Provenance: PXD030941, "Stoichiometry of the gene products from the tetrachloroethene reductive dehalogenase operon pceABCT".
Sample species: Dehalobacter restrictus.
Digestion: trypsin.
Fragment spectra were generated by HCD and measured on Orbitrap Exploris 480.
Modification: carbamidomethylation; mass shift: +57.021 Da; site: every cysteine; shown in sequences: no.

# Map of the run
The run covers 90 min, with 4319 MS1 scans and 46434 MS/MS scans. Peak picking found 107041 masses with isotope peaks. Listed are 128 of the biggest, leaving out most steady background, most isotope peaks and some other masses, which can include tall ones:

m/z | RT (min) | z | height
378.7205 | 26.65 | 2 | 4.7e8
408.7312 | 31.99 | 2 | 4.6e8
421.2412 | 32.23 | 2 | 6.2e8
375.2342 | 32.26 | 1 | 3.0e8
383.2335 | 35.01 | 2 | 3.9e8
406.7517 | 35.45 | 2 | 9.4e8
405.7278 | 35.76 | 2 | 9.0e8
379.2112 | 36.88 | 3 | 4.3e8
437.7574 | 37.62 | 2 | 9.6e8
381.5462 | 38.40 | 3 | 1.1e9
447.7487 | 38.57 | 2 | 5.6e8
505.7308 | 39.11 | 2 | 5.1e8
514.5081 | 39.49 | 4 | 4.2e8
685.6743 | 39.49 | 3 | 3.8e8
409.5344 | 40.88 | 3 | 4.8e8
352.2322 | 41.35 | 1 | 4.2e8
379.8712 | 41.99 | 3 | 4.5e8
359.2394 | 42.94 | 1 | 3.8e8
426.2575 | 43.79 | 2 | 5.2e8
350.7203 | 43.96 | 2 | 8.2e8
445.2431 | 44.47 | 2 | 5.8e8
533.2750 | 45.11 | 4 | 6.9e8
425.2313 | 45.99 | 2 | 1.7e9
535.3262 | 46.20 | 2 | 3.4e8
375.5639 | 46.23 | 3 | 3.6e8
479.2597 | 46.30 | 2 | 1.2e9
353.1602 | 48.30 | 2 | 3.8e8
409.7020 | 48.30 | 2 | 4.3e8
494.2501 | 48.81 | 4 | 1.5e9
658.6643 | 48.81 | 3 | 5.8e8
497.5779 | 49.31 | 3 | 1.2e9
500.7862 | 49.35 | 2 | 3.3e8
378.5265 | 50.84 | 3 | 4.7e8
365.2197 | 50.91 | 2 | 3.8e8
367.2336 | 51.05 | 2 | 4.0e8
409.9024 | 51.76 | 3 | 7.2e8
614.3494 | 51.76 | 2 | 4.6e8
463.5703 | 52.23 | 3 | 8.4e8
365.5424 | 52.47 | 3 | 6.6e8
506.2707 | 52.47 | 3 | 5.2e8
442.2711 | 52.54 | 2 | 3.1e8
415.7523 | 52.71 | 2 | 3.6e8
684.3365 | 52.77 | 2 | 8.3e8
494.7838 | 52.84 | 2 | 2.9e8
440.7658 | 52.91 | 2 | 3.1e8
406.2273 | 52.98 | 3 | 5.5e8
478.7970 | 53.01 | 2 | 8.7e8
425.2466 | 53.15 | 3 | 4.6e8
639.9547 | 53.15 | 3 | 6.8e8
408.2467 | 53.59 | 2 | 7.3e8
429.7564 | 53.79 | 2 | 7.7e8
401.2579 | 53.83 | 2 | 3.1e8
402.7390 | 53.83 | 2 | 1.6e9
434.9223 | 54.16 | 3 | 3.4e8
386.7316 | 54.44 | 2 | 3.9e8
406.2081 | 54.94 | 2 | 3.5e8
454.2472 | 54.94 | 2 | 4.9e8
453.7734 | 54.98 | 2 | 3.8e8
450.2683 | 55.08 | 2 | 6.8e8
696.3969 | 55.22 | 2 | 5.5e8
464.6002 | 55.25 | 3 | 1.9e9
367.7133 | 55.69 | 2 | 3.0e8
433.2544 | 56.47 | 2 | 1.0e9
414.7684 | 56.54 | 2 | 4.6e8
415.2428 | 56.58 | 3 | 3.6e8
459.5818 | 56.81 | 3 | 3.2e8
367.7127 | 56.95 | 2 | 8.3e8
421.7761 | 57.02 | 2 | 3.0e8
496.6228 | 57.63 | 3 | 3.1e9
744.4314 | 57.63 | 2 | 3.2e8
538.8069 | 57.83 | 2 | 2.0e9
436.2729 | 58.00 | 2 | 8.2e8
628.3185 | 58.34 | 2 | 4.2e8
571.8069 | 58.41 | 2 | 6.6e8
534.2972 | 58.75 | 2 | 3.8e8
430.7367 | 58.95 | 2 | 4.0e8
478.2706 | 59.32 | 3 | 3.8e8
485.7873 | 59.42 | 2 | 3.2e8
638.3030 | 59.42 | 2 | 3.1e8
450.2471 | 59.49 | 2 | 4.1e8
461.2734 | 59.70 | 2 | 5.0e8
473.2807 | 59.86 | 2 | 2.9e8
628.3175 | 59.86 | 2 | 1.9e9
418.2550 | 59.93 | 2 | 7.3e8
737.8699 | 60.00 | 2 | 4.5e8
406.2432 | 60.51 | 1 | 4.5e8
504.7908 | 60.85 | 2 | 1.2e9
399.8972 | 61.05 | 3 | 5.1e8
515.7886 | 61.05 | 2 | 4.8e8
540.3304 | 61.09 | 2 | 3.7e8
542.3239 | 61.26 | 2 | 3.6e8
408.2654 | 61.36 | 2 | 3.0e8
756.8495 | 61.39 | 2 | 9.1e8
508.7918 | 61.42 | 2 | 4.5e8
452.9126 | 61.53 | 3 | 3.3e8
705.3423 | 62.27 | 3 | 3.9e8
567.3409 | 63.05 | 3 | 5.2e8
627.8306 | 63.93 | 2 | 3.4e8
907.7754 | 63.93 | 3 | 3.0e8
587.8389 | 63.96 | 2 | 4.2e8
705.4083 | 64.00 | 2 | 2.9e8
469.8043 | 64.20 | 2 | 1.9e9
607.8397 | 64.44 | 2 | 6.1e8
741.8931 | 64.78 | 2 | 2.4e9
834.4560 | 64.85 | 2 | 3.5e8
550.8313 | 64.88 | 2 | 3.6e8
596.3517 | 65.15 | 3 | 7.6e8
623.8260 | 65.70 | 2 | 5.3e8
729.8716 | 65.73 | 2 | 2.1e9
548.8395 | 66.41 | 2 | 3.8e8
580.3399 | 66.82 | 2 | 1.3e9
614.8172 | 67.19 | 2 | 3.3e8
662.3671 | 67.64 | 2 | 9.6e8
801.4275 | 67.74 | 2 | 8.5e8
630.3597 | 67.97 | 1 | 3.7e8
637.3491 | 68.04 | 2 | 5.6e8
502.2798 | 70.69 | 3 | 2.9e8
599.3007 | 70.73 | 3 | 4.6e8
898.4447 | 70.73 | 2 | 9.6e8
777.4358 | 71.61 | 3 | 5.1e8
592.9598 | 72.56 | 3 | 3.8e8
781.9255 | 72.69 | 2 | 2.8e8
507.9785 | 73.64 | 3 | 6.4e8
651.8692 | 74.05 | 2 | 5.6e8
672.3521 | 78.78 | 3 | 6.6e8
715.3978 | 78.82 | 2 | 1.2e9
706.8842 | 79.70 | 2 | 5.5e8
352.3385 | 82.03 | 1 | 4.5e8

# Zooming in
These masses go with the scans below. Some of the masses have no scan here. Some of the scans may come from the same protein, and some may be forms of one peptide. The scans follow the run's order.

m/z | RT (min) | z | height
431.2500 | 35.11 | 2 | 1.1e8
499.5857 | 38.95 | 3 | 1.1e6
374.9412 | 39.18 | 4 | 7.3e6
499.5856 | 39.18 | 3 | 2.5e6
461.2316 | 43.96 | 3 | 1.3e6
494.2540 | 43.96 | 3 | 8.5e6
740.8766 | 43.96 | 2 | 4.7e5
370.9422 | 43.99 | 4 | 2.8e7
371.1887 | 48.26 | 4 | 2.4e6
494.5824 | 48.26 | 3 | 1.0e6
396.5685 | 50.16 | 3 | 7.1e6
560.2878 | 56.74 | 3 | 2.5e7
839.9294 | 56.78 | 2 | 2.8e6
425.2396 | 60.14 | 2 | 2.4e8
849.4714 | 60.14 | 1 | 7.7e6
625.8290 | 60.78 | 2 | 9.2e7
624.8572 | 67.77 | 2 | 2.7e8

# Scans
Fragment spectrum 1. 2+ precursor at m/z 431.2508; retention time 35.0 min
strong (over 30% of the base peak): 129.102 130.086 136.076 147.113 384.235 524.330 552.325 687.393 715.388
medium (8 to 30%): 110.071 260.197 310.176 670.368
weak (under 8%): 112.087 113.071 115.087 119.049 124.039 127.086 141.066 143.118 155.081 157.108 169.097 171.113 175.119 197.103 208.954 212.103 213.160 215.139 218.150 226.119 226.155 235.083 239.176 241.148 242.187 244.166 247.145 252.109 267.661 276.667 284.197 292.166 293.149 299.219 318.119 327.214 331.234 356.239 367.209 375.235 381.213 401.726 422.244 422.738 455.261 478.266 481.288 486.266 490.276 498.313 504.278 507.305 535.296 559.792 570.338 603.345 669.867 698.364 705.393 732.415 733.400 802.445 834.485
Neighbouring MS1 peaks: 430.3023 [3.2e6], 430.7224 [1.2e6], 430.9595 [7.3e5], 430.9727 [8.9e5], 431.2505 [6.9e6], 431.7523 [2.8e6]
Fragment annotation: 147.11 is y1 +K; 310.18 is y2 +Y; 381.21 is y3 +A; 478.27 is y4 +P; 705.39 is y7 +GIG; 327.21 is b3 +RGI; 384.24 is b4 +G; 481.29 is b5 +P; 241.15 is b5++; 552.33 is b6 +A; 276.67 is b6++; 715.39 is b7 +Y; 129.10 is y1-H2O; 130.09 is y1-NH3; 292.17 is y2-H2O; 293.15 is y2-NH3; 197.10 is b2-NH3; 367.21 is b4-NH3; 267.66 is b6-H2O++; 698.36 is b7-NH3; 299.22 is a3; 356.24 is a4; 524.33 is a6; 687.39 is a7; 422.24 is prec-H2O++; 422.74 is prec-NH3++; 127.09 is int(GP-CO); 143.12 is int(GI-CO); 155.08 is int(GP); 169.10 is int(PA); 171.11 is int(GI); 226.12 is int(GPA); 112.09 is immonium R-NH3; 136.08 is immonium Y
Best match: RGIGPAYK, high, 99%
Source protein: Adenylosuccinate synthetase (purA, A0A857DMI8)

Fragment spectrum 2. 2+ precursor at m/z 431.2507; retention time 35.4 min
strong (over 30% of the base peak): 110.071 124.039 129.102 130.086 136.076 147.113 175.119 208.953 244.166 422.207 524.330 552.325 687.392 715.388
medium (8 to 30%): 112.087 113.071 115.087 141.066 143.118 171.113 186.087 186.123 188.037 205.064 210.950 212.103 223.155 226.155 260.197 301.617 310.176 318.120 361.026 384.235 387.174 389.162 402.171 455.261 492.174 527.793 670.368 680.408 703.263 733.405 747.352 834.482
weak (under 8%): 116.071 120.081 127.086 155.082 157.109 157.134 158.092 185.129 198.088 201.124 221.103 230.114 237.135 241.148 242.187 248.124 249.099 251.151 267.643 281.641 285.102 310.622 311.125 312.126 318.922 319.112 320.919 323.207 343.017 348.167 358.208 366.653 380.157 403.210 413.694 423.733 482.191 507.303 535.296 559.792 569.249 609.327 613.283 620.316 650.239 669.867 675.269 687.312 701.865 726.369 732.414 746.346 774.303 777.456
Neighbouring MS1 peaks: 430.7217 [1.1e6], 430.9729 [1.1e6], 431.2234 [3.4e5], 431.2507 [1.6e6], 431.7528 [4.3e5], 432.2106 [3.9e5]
Same precursor as scan 1 and at about the same time. Recurring here: scan 1's b4, b5++, b6, b7, y1 and y2.
Fragment annotation: 147.11 is y1 +K; 310.18 is y2 +Y; 384.24 is b4; 241.15 is b5++ +P; 552.33 is b6 +A; 715.39 is b7 +Y; 129.10 is y1-H2O; 130.09 is y1-NH3; 524.33 is a6; 687.39 is a7; 112.09 is immonium R-NH3; 136.08 is immonium Y
Best match: RGIGPAYK, high, 98%
Source protein: Adenylosuccinate synthetase (purA, A0A857DMI8)

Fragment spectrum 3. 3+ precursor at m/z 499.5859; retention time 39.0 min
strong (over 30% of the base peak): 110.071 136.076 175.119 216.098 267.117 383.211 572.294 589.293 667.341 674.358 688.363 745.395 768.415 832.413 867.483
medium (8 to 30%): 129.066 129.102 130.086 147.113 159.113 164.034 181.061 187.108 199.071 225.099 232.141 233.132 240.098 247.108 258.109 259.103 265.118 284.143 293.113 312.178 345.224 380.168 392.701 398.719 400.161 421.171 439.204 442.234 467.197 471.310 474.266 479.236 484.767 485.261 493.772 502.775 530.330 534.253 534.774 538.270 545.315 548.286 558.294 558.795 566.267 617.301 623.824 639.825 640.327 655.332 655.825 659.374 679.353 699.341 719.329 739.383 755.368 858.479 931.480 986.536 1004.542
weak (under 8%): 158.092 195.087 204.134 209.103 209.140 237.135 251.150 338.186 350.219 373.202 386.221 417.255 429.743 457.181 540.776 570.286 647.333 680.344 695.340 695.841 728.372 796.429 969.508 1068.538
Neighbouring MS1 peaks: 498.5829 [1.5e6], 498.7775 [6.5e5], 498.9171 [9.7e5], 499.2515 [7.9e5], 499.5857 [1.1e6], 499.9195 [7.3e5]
Fragment annotation: 175.12 is y1 +R; 312.18 is y2 +H; 572.29 is y4 +PY; 719.33 is y5 +M(+15.99); 832.41 is y6 +I; 931.48 is y7 +V; 1068.54 is y8 +H; 534.77 is y8++; 655.83 is y11++ +GNA; 699.34 is y12++ +S; 187.11 is b2 +VS; 566.27 is b6; 158.09 is y1-NH3; 655.33 is y5-CH4SO; 768.42 is y6-CH4SO; 867.48 is y7-CH4SO; 1004.54 is y8-CH4SO; 502.78 is y8-CH4SO++; 623.82 is y11-CH4SO++; 667.34 is y12-CH4SO++; 159.11 is a2; 538.27 is a6; 259.10 is int(SGN); 350.22 is int(HVI); 380.17 is int(GNAH); 110.07 is immonium H; 136.08 is immonium Y
Best match: VSGNAHVIM(+15.99)PYHR, high, 99%
Source protein: Adenylosuccinate synthetase (purA, A0A857DMI8)
Likely co-fragmented peptide: SQYEQLAEQNRK (3+), giving 147.11 is y1; 216.10 is b2; 417.26 is y3; 545.32 is y4; 674.36 is y5; 745.40 is y6; 858.48 is y7; 986.54 is y8

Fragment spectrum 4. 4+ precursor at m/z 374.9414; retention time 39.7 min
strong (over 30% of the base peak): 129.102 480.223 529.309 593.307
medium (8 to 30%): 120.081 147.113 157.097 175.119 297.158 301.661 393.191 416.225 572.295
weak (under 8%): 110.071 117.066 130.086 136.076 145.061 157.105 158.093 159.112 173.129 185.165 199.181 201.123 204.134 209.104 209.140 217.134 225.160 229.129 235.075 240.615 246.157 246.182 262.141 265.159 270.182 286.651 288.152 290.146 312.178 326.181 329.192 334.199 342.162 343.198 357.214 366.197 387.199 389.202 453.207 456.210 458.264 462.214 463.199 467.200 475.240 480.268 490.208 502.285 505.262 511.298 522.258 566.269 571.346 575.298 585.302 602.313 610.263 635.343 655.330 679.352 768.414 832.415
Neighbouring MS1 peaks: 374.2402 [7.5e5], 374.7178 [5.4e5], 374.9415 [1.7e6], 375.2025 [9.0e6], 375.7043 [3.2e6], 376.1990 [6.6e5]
The same neutral mass as scan 3, at another charge. Shared peaks include that scan's b6, y1, y2, y4 and y6.
Fragment annotation: 175.12 is y1 +R; 312.18 is y2 +H; 475.24 is y3 +Y; 572.30 is y4 +P; 286.65 is y4++; 832.42 is y6 +IM(+15.99); 566.27 is b6; 158.09 is y1-NH3; 655.33 is y5-CH4SO; 768.41 is y6-CH4SO; 159.11 is a2; 110.07 is immonium H; 136.08 is immonium Y
Best match: VSGNAHVIM(+15.99)PYHR, fairly high, 90%
Source protein: Adenylosuccinate synthetase (purA, A0A857DMI8)
Likely co-fragmented peptide: GVLSM(+15.99)AR (2+), giving 157.10 is b2; 246.16 is y2; 270.18 is b3; 357.21 is b4; 393.19 is y3; 480.22 is y4; 593.31 is y5

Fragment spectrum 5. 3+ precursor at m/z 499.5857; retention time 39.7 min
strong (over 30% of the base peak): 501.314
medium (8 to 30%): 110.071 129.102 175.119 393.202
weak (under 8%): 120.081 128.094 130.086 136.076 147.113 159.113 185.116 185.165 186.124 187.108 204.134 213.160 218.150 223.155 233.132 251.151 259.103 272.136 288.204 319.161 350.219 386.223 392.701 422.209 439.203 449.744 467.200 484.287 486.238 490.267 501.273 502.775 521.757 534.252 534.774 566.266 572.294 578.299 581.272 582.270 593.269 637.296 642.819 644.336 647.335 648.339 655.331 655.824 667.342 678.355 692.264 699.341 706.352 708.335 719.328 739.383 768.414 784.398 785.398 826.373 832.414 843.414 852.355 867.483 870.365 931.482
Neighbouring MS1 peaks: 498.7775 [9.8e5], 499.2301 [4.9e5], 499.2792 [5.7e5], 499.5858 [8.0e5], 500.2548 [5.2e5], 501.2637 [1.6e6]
The same precursor as scan 3. Shared peaks include that scan's y1, y4, y5, y6, y7, y8++, y11++ and y12++.
Fragment annotation: 175.12 is y1 +R; 572.29 is y4 +PYH; 719.33 is y5 +M(+15.99); 832.41 is y6 +I; 931.48 is y7 +V; 534.77 is y8++ +H; 655.82 is y11++ +GNA; 699.34 is y12++ +S; 187.11 is b2 +VS; 566.27 is b6; 655.33 is y5-CH4SO; 768.41 is y6-CH4SO; 867.48 is y7-CH4SO; 502.78 is y8-CH4SO++; 667.34 is y12-CH4SO++; 159.11 is a2; 110.07 is immonium H; 136.08 is immonium Y
Best match: VSGNAHVIM(+15.99)PYHR, high, 99%
Source protein: Adenylosuccinate synthetase (purA, A0A857DMI8)

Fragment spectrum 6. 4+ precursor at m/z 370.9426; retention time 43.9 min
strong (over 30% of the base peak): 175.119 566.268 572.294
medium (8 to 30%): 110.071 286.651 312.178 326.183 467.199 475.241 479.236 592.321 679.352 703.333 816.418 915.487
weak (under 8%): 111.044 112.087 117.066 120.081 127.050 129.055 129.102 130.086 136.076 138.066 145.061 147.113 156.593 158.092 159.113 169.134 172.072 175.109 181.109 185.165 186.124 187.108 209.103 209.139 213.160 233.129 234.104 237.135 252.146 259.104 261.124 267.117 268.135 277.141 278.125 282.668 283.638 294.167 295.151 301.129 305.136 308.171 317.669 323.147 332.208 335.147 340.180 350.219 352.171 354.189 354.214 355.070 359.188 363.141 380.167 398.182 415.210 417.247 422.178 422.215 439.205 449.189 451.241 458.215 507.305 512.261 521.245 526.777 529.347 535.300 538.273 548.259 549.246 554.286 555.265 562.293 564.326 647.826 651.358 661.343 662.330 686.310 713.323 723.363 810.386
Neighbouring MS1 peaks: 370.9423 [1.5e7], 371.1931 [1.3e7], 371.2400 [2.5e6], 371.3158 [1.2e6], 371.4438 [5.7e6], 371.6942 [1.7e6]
Against scan 5, the neutral mass is about 15.99 Da lighter. Recurring here: that scan's b2, b6, y1 and y4. Moved by the same mass, divided by the ion's charge: that scan's y5 to 703.33, y6 to 816.42, y7 to 915.49, y8++ to 526.78, y11++ to 647.83.
Fragment annotation: 175.12 is y1 +R; 312.18 is y2 +H; 156.59 is y2++; 475.24 is y3 +Y; 572.29 is y4 +P; 286.65 is y4++; 703.33 is y5 +M; 352.17 is y5++; 816.42 is y6 +I; 915.49 is y7 +V; 526.78 is y8++ +H; 562.29 is y9++ +A; 647.83 is y11++ +GN; 187.11 is b2 +VS; 566.27 is b6; 283.64 is b6++; 158.09 is y1-NH3; 294.17 is y2-H2O; 295.15 is y2-NH3; 458.22 is y3-NH3; 554.29 is y4-H2O; 555.27 is y4-NH3; 686.31 is y5-NH3; 548.26 is b6-H2O; 549.25 is b6-NH3; 159.11 is a2; 538.27 is a6; 117.07 is int(SG-CO); 127.05 is int(SG-H2O); 145.06 is int(SG); 172.07 is int(GN); 181.11 is int(AH-CO); 185.17 is int(VI-CO); 209.10 is int(AH); 209.14 is int(HV-CO); 213.16 is int(VI); 233.13 is int(PY-CO); 237.14 is int(HV); 259.10 is int(SGN); 261.12 is int(PY); 301.13 is int(YH); 308.17 is int(AHV); 323.15 is int(NAH); 350.22 is int(HVI); 380.17 is int(GNAH); 398.18 is int(PYH); 422.22 is int(NAHV); 110.07 is immonium H; 112.09 is immonium R-NH3; 136.08 is immonium Y
Best match: VSGNAHVIMPYHR, high, 99%
Source protein: Adenylosuccinate synthetase (purA, A0A857DMI8)

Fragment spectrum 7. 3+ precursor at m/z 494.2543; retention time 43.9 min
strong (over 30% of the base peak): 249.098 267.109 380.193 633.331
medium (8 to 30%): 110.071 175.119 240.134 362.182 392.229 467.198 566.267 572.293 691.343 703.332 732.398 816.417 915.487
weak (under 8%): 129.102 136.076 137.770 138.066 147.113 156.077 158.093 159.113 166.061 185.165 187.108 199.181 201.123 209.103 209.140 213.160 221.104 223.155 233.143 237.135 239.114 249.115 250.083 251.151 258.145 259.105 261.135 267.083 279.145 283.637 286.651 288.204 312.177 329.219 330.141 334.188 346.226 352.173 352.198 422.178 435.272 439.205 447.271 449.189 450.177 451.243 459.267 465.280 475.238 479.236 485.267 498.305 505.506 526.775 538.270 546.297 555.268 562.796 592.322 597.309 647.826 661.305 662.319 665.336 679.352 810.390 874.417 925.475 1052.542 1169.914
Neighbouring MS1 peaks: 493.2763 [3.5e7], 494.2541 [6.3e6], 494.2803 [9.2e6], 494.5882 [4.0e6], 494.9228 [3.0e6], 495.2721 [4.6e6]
The same neutral mass as scan 6, at another charge and at about the same time. Shared peaks include that scan's y4, y4++, y5, y5++, y6, y7, y8++ and y11++.
Fragment annotation: 175.12 is y1 +R; 312.18 is y2 +H; 475.24 is y3 +Y; 572.29 is y4 +P; 286.65 is y4++; 703.33 is y5 +M; 352.17 is y5++; 816.42 is y6 +I; 915.49 is y7 +V; 1052.54 is y8 +H; 526.78 is y8++; 647.83 is y11++ +GNA; 691.34 is y12++ +S; 187.11 is b2 +VS; 566.27 is b6; 283.64 is b6++; 665.34 is b7 +V; 158.09 is y1-NH3; 555.27 is y4-NH3; 159.11 is a2; 538.27 is a6; 259.11 is int(SGN); 330.14 is int(SGNA); 110.07 is immonium H; 136.08 is immonium Y
Best match: VSGNAHVIMPYHR, high, 99%
Source protein: Adenylosuccinate synthetase (purA, A0A857DMI8)

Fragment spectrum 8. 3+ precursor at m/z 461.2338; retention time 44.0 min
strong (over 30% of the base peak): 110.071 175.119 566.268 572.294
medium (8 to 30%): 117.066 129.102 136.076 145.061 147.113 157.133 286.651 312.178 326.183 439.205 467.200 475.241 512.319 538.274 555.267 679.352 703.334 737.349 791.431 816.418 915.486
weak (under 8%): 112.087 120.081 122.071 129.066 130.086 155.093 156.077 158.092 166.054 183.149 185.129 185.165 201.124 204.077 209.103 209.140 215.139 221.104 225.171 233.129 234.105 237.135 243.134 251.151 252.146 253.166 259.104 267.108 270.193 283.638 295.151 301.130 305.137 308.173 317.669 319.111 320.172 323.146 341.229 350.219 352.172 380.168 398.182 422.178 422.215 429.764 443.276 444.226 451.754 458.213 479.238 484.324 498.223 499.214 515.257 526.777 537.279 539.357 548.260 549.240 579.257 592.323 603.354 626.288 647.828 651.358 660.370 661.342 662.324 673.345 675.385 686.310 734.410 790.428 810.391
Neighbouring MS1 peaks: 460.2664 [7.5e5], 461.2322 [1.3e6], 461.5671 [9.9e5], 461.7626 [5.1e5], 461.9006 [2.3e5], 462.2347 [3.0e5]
Against scan 7, the neutral mass is about 99.06 Da lighter. The two peak together, so the shorter may have broken off the longer in the ion source. Shared peaks include that scan's y4, y4++, y5, y5++, y6, y7, y8++ and y11++. Shifted by that mass, divided by the ion's charge: that scan's b6 to 467.20 (b5 here), b6++ to 234.11 (b5++ here), b7 to 566.27 (b6 here).
Fragment annotation: 175.12 is y1 +R; 312.18 is y2 +H; 475.24 is y3 +Y; 572.29 is y4 +P; 286.65 is y4++; 703.33 is y5 +M; 352.17 is y5++; 816.42 is y6 +I; 915.49 is y7 +V; 526.78 is y8++ +H; 647.83 is y11++ +GNA; 145.06 is b2 +SG; 259.10 is b3 +N; 467.20 is b5 +AH; 234.11 is b5++; 566.27 is b6 +V; 283.64 is b6++; 679.35 is b7 +I; 810.39 is b8 +M; 158.09 is y1-NH3; 295.15 is y2-NH3; 458.21 is y3-NH3; 555.27 is y4-NH3; 686.31 is y5-NH3; 548.26 is b6-H2O; 549.24 is b6-NH3; 661.34 is b7-H2O; 662.32 is b7-NH3; 117.07 is a2; 439.21 is a5; 538.27 is a6; 651.36 is a7; 209.10 is int(AH); 209.14 is int(HV-CO); 237.14 is int(HV); 301.13 is int(YH); 308.17 is int(AHV); 323.15 is int(NAH); 350.22 is int(HVI); 380.17 is int(GNAH); 398.18 is int(PYH); 422.22 is int(NAHV); 110.07 is immonium H; 112.09 is immonium R-NH3; 136.08 is immonium Y
Best match: SGNAHVIMPYHR, high, 99%
Source protein: Adenylosuccinate synthetase (purA, A0A857DMI8)

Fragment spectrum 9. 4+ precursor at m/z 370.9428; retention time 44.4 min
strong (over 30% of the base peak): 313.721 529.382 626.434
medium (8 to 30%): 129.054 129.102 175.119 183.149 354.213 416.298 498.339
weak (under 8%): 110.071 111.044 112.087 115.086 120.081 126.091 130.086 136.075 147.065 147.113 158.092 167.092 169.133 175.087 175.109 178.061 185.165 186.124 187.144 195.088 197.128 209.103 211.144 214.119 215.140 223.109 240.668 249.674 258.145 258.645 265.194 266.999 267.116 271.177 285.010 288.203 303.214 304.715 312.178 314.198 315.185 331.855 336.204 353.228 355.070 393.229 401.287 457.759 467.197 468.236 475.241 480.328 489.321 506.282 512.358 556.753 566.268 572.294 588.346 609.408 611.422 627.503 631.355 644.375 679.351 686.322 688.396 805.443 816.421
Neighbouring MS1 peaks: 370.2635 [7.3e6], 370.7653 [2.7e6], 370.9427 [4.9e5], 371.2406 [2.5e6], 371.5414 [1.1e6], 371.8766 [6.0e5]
Same precursor as scan 6 and at about the same time. The peaks in common include that scan's b6, y1, y2, y3, y4 and y6.
Fragment annotation: 175.12 is y1 +R; 312.18 is y2 +H; 475.24 is y3 +Y; 572.29 is y4 +P; 816.42 is y6 +IM; 566.27 is b6; 158.09 is y1-NH3; 110.07 is immonium H; 112.09 is immonium R-NH3; 136.08 is immonium Y
Best match: VSGNAHVIMPYHR, fairly high, 90%
Source protein: Adenylosuccinate synthetase (purA, A0A857DMI8)

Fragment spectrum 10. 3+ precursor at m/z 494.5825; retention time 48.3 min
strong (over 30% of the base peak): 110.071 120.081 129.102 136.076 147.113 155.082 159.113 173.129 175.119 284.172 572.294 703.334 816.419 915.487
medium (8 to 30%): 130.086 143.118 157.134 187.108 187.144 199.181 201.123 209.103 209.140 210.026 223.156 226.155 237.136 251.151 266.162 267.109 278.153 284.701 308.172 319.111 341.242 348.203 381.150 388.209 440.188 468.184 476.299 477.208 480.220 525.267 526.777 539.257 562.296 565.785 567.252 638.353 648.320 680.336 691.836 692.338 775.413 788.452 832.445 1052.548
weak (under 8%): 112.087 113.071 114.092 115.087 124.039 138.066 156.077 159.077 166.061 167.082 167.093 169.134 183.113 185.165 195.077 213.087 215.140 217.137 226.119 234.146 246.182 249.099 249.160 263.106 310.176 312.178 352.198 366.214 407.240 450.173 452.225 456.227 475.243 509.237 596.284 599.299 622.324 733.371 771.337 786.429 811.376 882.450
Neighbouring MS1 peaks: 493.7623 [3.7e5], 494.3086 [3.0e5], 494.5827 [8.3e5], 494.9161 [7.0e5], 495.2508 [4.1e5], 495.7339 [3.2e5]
Compared with scan 9, this peptide measures about 0.98 Da heavier. Shared peaks include that scan's y1, y2, y3, y4 and y6. Moved by the same mass: scan 9's b6 to 567.25.
Fragment annotation: 175.12 is y1 +R; 312.18 is y2 +H; 475.24 is y3 +Y; 572.29 is y4 +P; 703.33 is y5 +M; 816.42 is y6 +I; 915.49 is y7 +V; 1052.55 is y8 +H; 526.78 is y8++; 562.30 is y9++ +A; 648.32 is y11++ +GN(+0.98); 691.84 is y12++ +S; 187.11 is b2 +VS; 567.25 is b6; 226.12 is b3-H2O; 159.11 is a2; 539.26 is a6; 308.17 is int(AHV); 381.15 is int(GN(+0.98)AH); 110.07 is immonium H; 112.09 is immonium R-NH3; 136.08 is immonium Y; 692.34 is y12++ isotope
Best match: VSGN(+0.98)AHVIMPYHR, high, 98%
Source protein: Adenylosuccinate synthetase (purA, A0A857DMI8)

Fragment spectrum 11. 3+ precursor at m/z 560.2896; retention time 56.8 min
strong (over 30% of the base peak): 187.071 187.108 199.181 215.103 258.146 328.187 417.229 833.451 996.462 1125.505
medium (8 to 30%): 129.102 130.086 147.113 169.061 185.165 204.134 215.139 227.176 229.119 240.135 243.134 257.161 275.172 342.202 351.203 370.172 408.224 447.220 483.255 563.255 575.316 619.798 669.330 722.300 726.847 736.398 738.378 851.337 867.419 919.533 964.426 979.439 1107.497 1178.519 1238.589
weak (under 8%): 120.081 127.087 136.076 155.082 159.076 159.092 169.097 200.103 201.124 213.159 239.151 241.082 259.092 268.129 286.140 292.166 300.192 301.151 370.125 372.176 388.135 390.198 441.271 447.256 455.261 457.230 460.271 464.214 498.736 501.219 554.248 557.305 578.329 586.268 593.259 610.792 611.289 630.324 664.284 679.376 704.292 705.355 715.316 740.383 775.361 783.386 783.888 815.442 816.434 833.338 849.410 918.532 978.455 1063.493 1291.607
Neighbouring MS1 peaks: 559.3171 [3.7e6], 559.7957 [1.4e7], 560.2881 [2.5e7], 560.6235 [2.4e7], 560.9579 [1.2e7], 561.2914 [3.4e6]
Fragment annotation: 147.11 is y1 +K; 275.17 is y2 +Q; 390.20 is y3 +D; 447.22 is y4 +G; 575.32 is y5 +K; 738.38 is y6 +Y; 867.42 is y7 +E; 996.46 is y8 +E; 498.74 is y8++; 1125.51 is y9 +E; 563.26 is y9++; 1238.59 is y10 +L; 619.80 is y10++; 669.33 is y11++ +V; 726.85 is y12++ +D; 783.39 is y13++ +L; 227.18 is b2 +IL; 342.20 is b3 +D; 441.27 is b4 +V; 129.10 is y1-H2O; 130.09 is y1-NH3; 257.16 is y2-H2O; 258.15 is y2-NH3; 557.31 is y5-H2O; 849.41 is y7-H2O; 978.46 is y8-H2O; 979.44 is y8-NH3; 1107.50 is y9-H2O; 554.25 is y9-H2O++; 610.79 is y10-H2O++; 611.29 is y10-NH3++; 199.18 is a2; 185.17 is int(VL-CO); 187.11 is int(DV-CO); 201.12 is int(LD-CO); 213.16 is int(VL); 215.10 is int(DV); 215.14 is int(LE-CO); 229.12 is int(LD); 241.08 is int(EE-H2O); 243.13 is int(LE); 259.09 is int(EE); 292.17 is int(YK); 301.15 is int(KGD); 328.19 is int(LDV); 370.13 is int(EEE-H2O); 372.18 is int(LEE); 388.14 is int(EEE); 457.23 is int(DVLE); 464.21 is int(YKGD); 501.22 is int(LEEE); 136.08 is immonium Y; 783.89 is y13++ isotope
Best match: ILDVLEEEYKGDQK, high, 99%
Source protein: Adenylosuccinate synthetase (purA, A0A857DMI8)

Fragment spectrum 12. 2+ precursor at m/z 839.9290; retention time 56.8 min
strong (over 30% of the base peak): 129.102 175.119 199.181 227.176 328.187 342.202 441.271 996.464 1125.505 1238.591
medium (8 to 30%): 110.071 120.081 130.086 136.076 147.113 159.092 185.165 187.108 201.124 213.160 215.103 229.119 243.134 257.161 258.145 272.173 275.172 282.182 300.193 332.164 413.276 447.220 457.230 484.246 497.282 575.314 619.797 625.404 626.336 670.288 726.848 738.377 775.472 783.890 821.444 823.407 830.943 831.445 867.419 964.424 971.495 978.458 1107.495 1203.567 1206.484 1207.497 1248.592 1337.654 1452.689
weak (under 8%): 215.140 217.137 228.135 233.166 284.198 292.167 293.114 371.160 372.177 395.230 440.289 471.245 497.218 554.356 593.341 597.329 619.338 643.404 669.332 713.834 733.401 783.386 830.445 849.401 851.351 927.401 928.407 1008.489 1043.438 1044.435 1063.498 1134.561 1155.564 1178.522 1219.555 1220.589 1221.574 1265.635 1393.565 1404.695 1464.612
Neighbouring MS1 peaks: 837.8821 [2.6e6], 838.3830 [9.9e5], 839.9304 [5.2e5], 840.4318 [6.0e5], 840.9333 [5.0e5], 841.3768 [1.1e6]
Same neutral mass as scan 11, at another charge and at about the same time. The peaks in common include that scan's y7, y8, y9, y10, y10++, y11++, y12++ and y13++.
Fragment annotation: 147.11 is y1 +K; 275.17 is y2 +Q; 447.22 is y4 +GD; 575.31 is y5 +K; 738.38 is y6 +Y; 867.42 is y7 +E; 996.46 is y8 +E; 1125.51 is y9 +E; 1238.59 is y10 +L; 619.80 is y10++; 1337.65 is y11 +V; 669.33 is y11++; 1452.69 is y12 +D; 726.85 is y12++; 783.39 is y13++ +L; 227.18 is b2 +IL; 342.20 is b3 +D; 441.27 is b4 +V; 554.36 is b5 +L; 1404.70 is b12; 129.10 is y1-H2O; 130.09 is y1-NH3; 257.16 is y2-H2O; 258.15 is y2-NH3; 978.46 is y8-H2O; 1107.50 is y9-H2O; 1220.59 is y10-H2O; 1221.57 is y10-NH3; 199.18 is a2; 413.28 is a4; 185.17 is int(VL-CO); 187.11 is int(DV-CO); 201.12 is int(LD-CO); 213.16 is int(VL); 215.10 is int(DV); 215.14 is int(LE-CO); 229.12 is int(LD); 243.13 is int(LE); 292.17 is int(YK); 293.11 is int(EY); 328.19 is int(LDV); 372.18 is int(LEE); 457.23 is int(DVLE); 471.25 is int(VLEE); 136.08 is immonium Y; 783.89 is y13++ isotope
Best match: ILDVLEEEYKGDQK, high, 99%
Source protein: Adenylosuccinate synthetase (purA, A0A857DMI8)

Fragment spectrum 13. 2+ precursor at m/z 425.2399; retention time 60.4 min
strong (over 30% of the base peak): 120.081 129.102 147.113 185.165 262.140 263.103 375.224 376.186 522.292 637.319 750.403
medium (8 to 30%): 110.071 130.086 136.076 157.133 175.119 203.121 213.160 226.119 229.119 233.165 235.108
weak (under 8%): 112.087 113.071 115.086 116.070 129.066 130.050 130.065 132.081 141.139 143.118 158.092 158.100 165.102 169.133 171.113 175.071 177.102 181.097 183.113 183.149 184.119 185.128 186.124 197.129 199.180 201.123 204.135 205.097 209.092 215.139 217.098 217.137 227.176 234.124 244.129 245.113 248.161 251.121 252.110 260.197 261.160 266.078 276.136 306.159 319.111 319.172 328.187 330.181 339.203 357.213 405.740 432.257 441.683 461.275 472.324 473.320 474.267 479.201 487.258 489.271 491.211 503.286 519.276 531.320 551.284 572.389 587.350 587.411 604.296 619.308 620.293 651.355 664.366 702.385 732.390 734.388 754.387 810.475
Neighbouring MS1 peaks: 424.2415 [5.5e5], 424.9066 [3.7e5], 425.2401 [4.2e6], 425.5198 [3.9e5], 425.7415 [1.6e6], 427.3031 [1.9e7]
Fragment annotation: 147.11 is y1 +K; 262.14 is y2 +D; 375.22 is y3 +L; 522.29 is y4 +F; 637.32 is y5 +D; 750.40 is y6 +L; 213.16 is b2 +VL; 328.19 is b3 +D; 129.10 is y1-H2O; 130.09 is y1-NH3; 244.13 is y2-H2O; 245.11 is y2-NH3; 357.21 is y3-H2O; 619.31 is y5-H2O; 620.29 is y5-NH3; 732.39 is y6-H2O; 185.17 is a2; 201.12 is int(LD-CO); 229.12 is int(LD); 233.17 is int(FL-CO); 235.11 is int(DF-CO); 261.16 is int(FL); 263.10 is int(DF); 376.19 is int(LDF); 489.27 is int(LDFL); 491.21 is int(DFLD); 120.08 is immonium F
Best match: VLDFLDK, fairly high, 95%
Source protein: Adenylosuccinate synthetase (purA, A0A857DMI8)

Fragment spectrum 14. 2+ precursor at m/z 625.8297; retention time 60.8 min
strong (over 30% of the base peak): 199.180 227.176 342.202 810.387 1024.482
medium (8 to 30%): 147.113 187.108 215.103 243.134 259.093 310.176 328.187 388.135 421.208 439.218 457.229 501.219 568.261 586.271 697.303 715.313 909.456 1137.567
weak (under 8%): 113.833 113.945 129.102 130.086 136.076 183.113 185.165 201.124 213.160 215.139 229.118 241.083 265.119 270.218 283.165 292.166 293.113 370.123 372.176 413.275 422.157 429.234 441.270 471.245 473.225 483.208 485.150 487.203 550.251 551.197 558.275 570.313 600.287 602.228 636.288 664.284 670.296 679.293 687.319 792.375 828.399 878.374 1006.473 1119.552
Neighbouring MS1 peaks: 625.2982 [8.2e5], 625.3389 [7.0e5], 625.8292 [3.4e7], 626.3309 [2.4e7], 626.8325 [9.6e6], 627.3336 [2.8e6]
Compared with scan 12, this peptide measures about 428.20 Da lighter. Shared peaks include that scan's b2, b3, b4 and y1. Shifted by that mass: scan 12's y6 to 310.18 (y2 here), y7 to 439.22 (y3 here), y8 to 568.26 (y4 here), y9 to 697.30 (y5 here), y10 to 810.39 (y6 here).
Fragment annotation: 147.11 is y1 +K; 310.18 is y2 +Y; 439.22 is y3 +E; 568.26 is y4 +E; 697.30 is y5 +E; 810.39 is y6 +L; 909.46 is y7 +V; 1024.48 is y8 +D; 1137.57 is y9 +L; 227.18 is b2 +IL; 342.20 is b3 +D; 441.27 is b4 +V; 129.10 is y1-H2O; 130.09 is y1-NH3; 292.17 is y2-H2O; 421.21 is y3-H2O; 550.25 is y4-H2O; 679.29 is y5-H2O; 792.38 is y6-H2O; 1006.47 is y8-H2O; 1119.55 is y9-H2O; 199.18 is a2; 413.28 is a4; 185.17 is int(VL-CO); 187.11 is int(DV-CO); 201.12 is int(LD-CO); 213.16 is int(VL); 215.10 is int(DV); 215.14 is int(LE-CO); 229.12 is int(LD); 241.08 is int(EE-H2O); 243.13 is int(LE); 259.09 is int(EE); 265.12 is int(EY-CO); 293.11 is int(EY); 328.19 is int(LDV); 370.12 is int(EEE-H2O); 372.18 is int(LEE); 388.14 is int(EEE); 422.16 is int(EEY); 457.23 is int(DVLE); 471.25 is int(VLEE); 501.22 is int(LEEE); 551.20 is int(EEEY); 136.08 is immonium Y
Best match: ILDVLEEEYK, high, 99%
Source protein: Adenylosuccinate synthetase (purA, A0A857DMI8)

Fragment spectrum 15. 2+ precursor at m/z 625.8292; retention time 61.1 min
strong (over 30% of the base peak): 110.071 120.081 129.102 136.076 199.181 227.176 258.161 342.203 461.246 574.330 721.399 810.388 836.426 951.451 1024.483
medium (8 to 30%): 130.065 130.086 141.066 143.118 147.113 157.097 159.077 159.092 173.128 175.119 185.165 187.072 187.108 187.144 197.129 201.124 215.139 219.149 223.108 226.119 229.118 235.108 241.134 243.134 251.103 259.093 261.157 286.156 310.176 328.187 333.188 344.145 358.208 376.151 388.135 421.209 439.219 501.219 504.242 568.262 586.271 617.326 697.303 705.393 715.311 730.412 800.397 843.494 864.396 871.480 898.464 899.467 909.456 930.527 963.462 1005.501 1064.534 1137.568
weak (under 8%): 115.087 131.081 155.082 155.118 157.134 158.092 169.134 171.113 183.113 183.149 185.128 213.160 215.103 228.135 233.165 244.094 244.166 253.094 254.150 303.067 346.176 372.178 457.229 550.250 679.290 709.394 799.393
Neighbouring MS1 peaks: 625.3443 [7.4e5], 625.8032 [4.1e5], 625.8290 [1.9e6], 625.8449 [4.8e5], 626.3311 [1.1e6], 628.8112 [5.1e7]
Same precursor as scan 14 and at about the same time. The peaks in common include scan 14's y2, y3, y4, y5, y6, y7, y8 and y9.
Fragment annotation: 147.11 is y1 +K; 310.18 is y2 +Y; 439.22 is y3 +E; 568.26 is y4 +E; 697.30 is y5 +E; 810.39 is y6 +L; 909.46 is y7 +V; 1024.48 is y8 +D; 1137.57 is y9 +L; 227.18 is b2 +IL; 342.20 is b3 +D; 129.10 is y1-H2O; 130.09 is y1-NH3; 421.21 is y3-H2O; 550.25 is y4-H2O; 679.29 is y5-H2O; 199.18 is a2; 328.19 is int(LDV); 372.18 is int(LEE); 388.14 is int(EEE); 457.23 is int(DVLE); 501.22 is int(LEEE); 136.08 is immonium Y
Best match: ILDVLEEEYK, high, 99%
Source protein: Adenylosuccinate synthetase (purA, A0A857DMI8)
Likely co-fragmented peptide: ADLDDFIQSAR (2+), giving 175.12 is y1; 187.07 is b2; 333.19 is y3; 461.25 is y4; 574.33 is y5; 721.40 is y6; 836.43 is y7; 951.45 is y8; 1064.53 is y9

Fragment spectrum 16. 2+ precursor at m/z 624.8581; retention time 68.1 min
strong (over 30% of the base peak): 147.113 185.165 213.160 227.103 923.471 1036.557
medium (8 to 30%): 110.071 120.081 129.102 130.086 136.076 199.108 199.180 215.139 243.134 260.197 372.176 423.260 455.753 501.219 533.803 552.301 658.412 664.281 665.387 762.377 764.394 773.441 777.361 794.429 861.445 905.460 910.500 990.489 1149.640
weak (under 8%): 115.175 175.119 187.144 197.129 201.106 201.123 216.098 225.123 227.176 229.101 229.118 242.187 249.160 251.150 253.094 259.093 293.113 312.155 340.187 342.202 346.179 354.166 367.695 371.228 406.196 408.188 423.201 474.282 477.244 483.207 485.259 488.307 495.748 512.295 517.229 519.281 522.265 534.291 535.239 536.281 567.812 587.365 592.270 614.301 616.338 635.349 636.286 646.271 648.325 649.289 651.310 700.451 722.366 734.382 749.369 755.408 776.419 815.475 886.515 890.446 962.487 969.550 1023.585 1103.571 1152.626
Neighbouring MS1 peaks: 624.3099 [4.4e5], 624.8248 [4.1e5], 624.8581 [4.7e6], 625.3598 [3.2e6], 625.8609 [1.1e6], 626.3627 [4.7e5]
Fragment annotation: 147.11 is y1 +K; 260.20 is y2 +L; 423.26 is y3 +Y; 552.30 is y4 +E; 665.39 is y5 +L; 794.43 is y6 +E; 923.47 is y7 +E; 1036.56 is y8 +I; 1149.64 is y9 +L; 213.16 is b2 +VL; 129.10 is y1-H2O; 130.09 is y1-NH3; 242.19 is y2-H2O; 534.29 is y4-H2O; 776.42 is y6-H2O; 905.46 is y7-H2O; 185.17 is a2; 616.34 is prec-NH3++; 199.18 is int(LI-CO); 215.14 is int(IE-CO); 225.12 is int(IE-H2O); 227.18 is int(LI); 243.13 is int(IE); 259.09 is int(EE); 293.11 is int(EY); 354.17 is int(IEE-H2O); 372.18 is int(IEE); 406.20 is int(LEY); 485.26 is int(LIEE); 501.22 is int(EELE); 519.28 is int(LEYL); 535.24 is int(ELEY); 136.08 is immonium Y
Best match: VLIEELEYLK, high, 99%
Source protein: Adenylosuccinate synthetase (purA, A0A857DMI8)

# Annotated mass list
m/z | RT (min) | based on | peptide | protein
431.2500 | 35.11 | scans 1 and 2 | RGIGPAYK | purA
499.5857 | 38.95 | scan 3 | VSGNAHVIM(+15.99)PYHR | purA
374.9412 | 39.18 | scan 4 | VSGNAHVIM(+15.99)PYHR | purA
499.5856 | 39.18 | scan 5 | VSGNAHVIM(+15.99)PYHR | purA
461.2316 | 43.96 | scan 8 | SGNAHVIMPYHR | purA
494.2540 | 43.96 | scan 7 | VSGNAHVIMPYHR | purA
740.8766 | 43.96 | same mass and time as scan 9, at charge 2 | VSGNAHVIMPYHR | purA
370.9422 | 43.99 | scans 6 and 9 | VSGNAHVIMPYHR | purA
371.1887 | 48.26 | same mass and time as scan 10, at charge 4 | VSGN(+0.98)AHVIMPYHR | purA
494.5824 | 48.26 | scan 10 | VSGN(+0.98)AHVIMPYHR | purA
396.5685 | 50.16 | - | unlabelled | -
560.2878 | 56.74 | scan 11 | ILDVLEEEYKGDQK | purA
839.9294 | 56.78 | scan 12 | ILDVLEEEYKGDQK | purA
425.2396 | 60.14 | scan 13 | VLDFLDK | purA
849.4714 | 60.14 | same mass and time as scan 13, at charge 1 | VLDFLDK | purA
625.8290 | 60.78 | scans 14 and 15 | ILDVLEEEYK | purA
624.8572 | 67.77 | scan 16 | VLIEELEYLK | purA

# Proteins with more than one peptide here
- Scans 1, 2, 3, 4, 5, 6, 7, 8, 9, 10, 11, 12, 13, 14, 15 and 16: 7 peptides of Adenylosuccinate synthetase (purA, A0A857DMI8). These scans cover residues 78-87, 98-124, 130-137 and 147-153 of its 427 residues.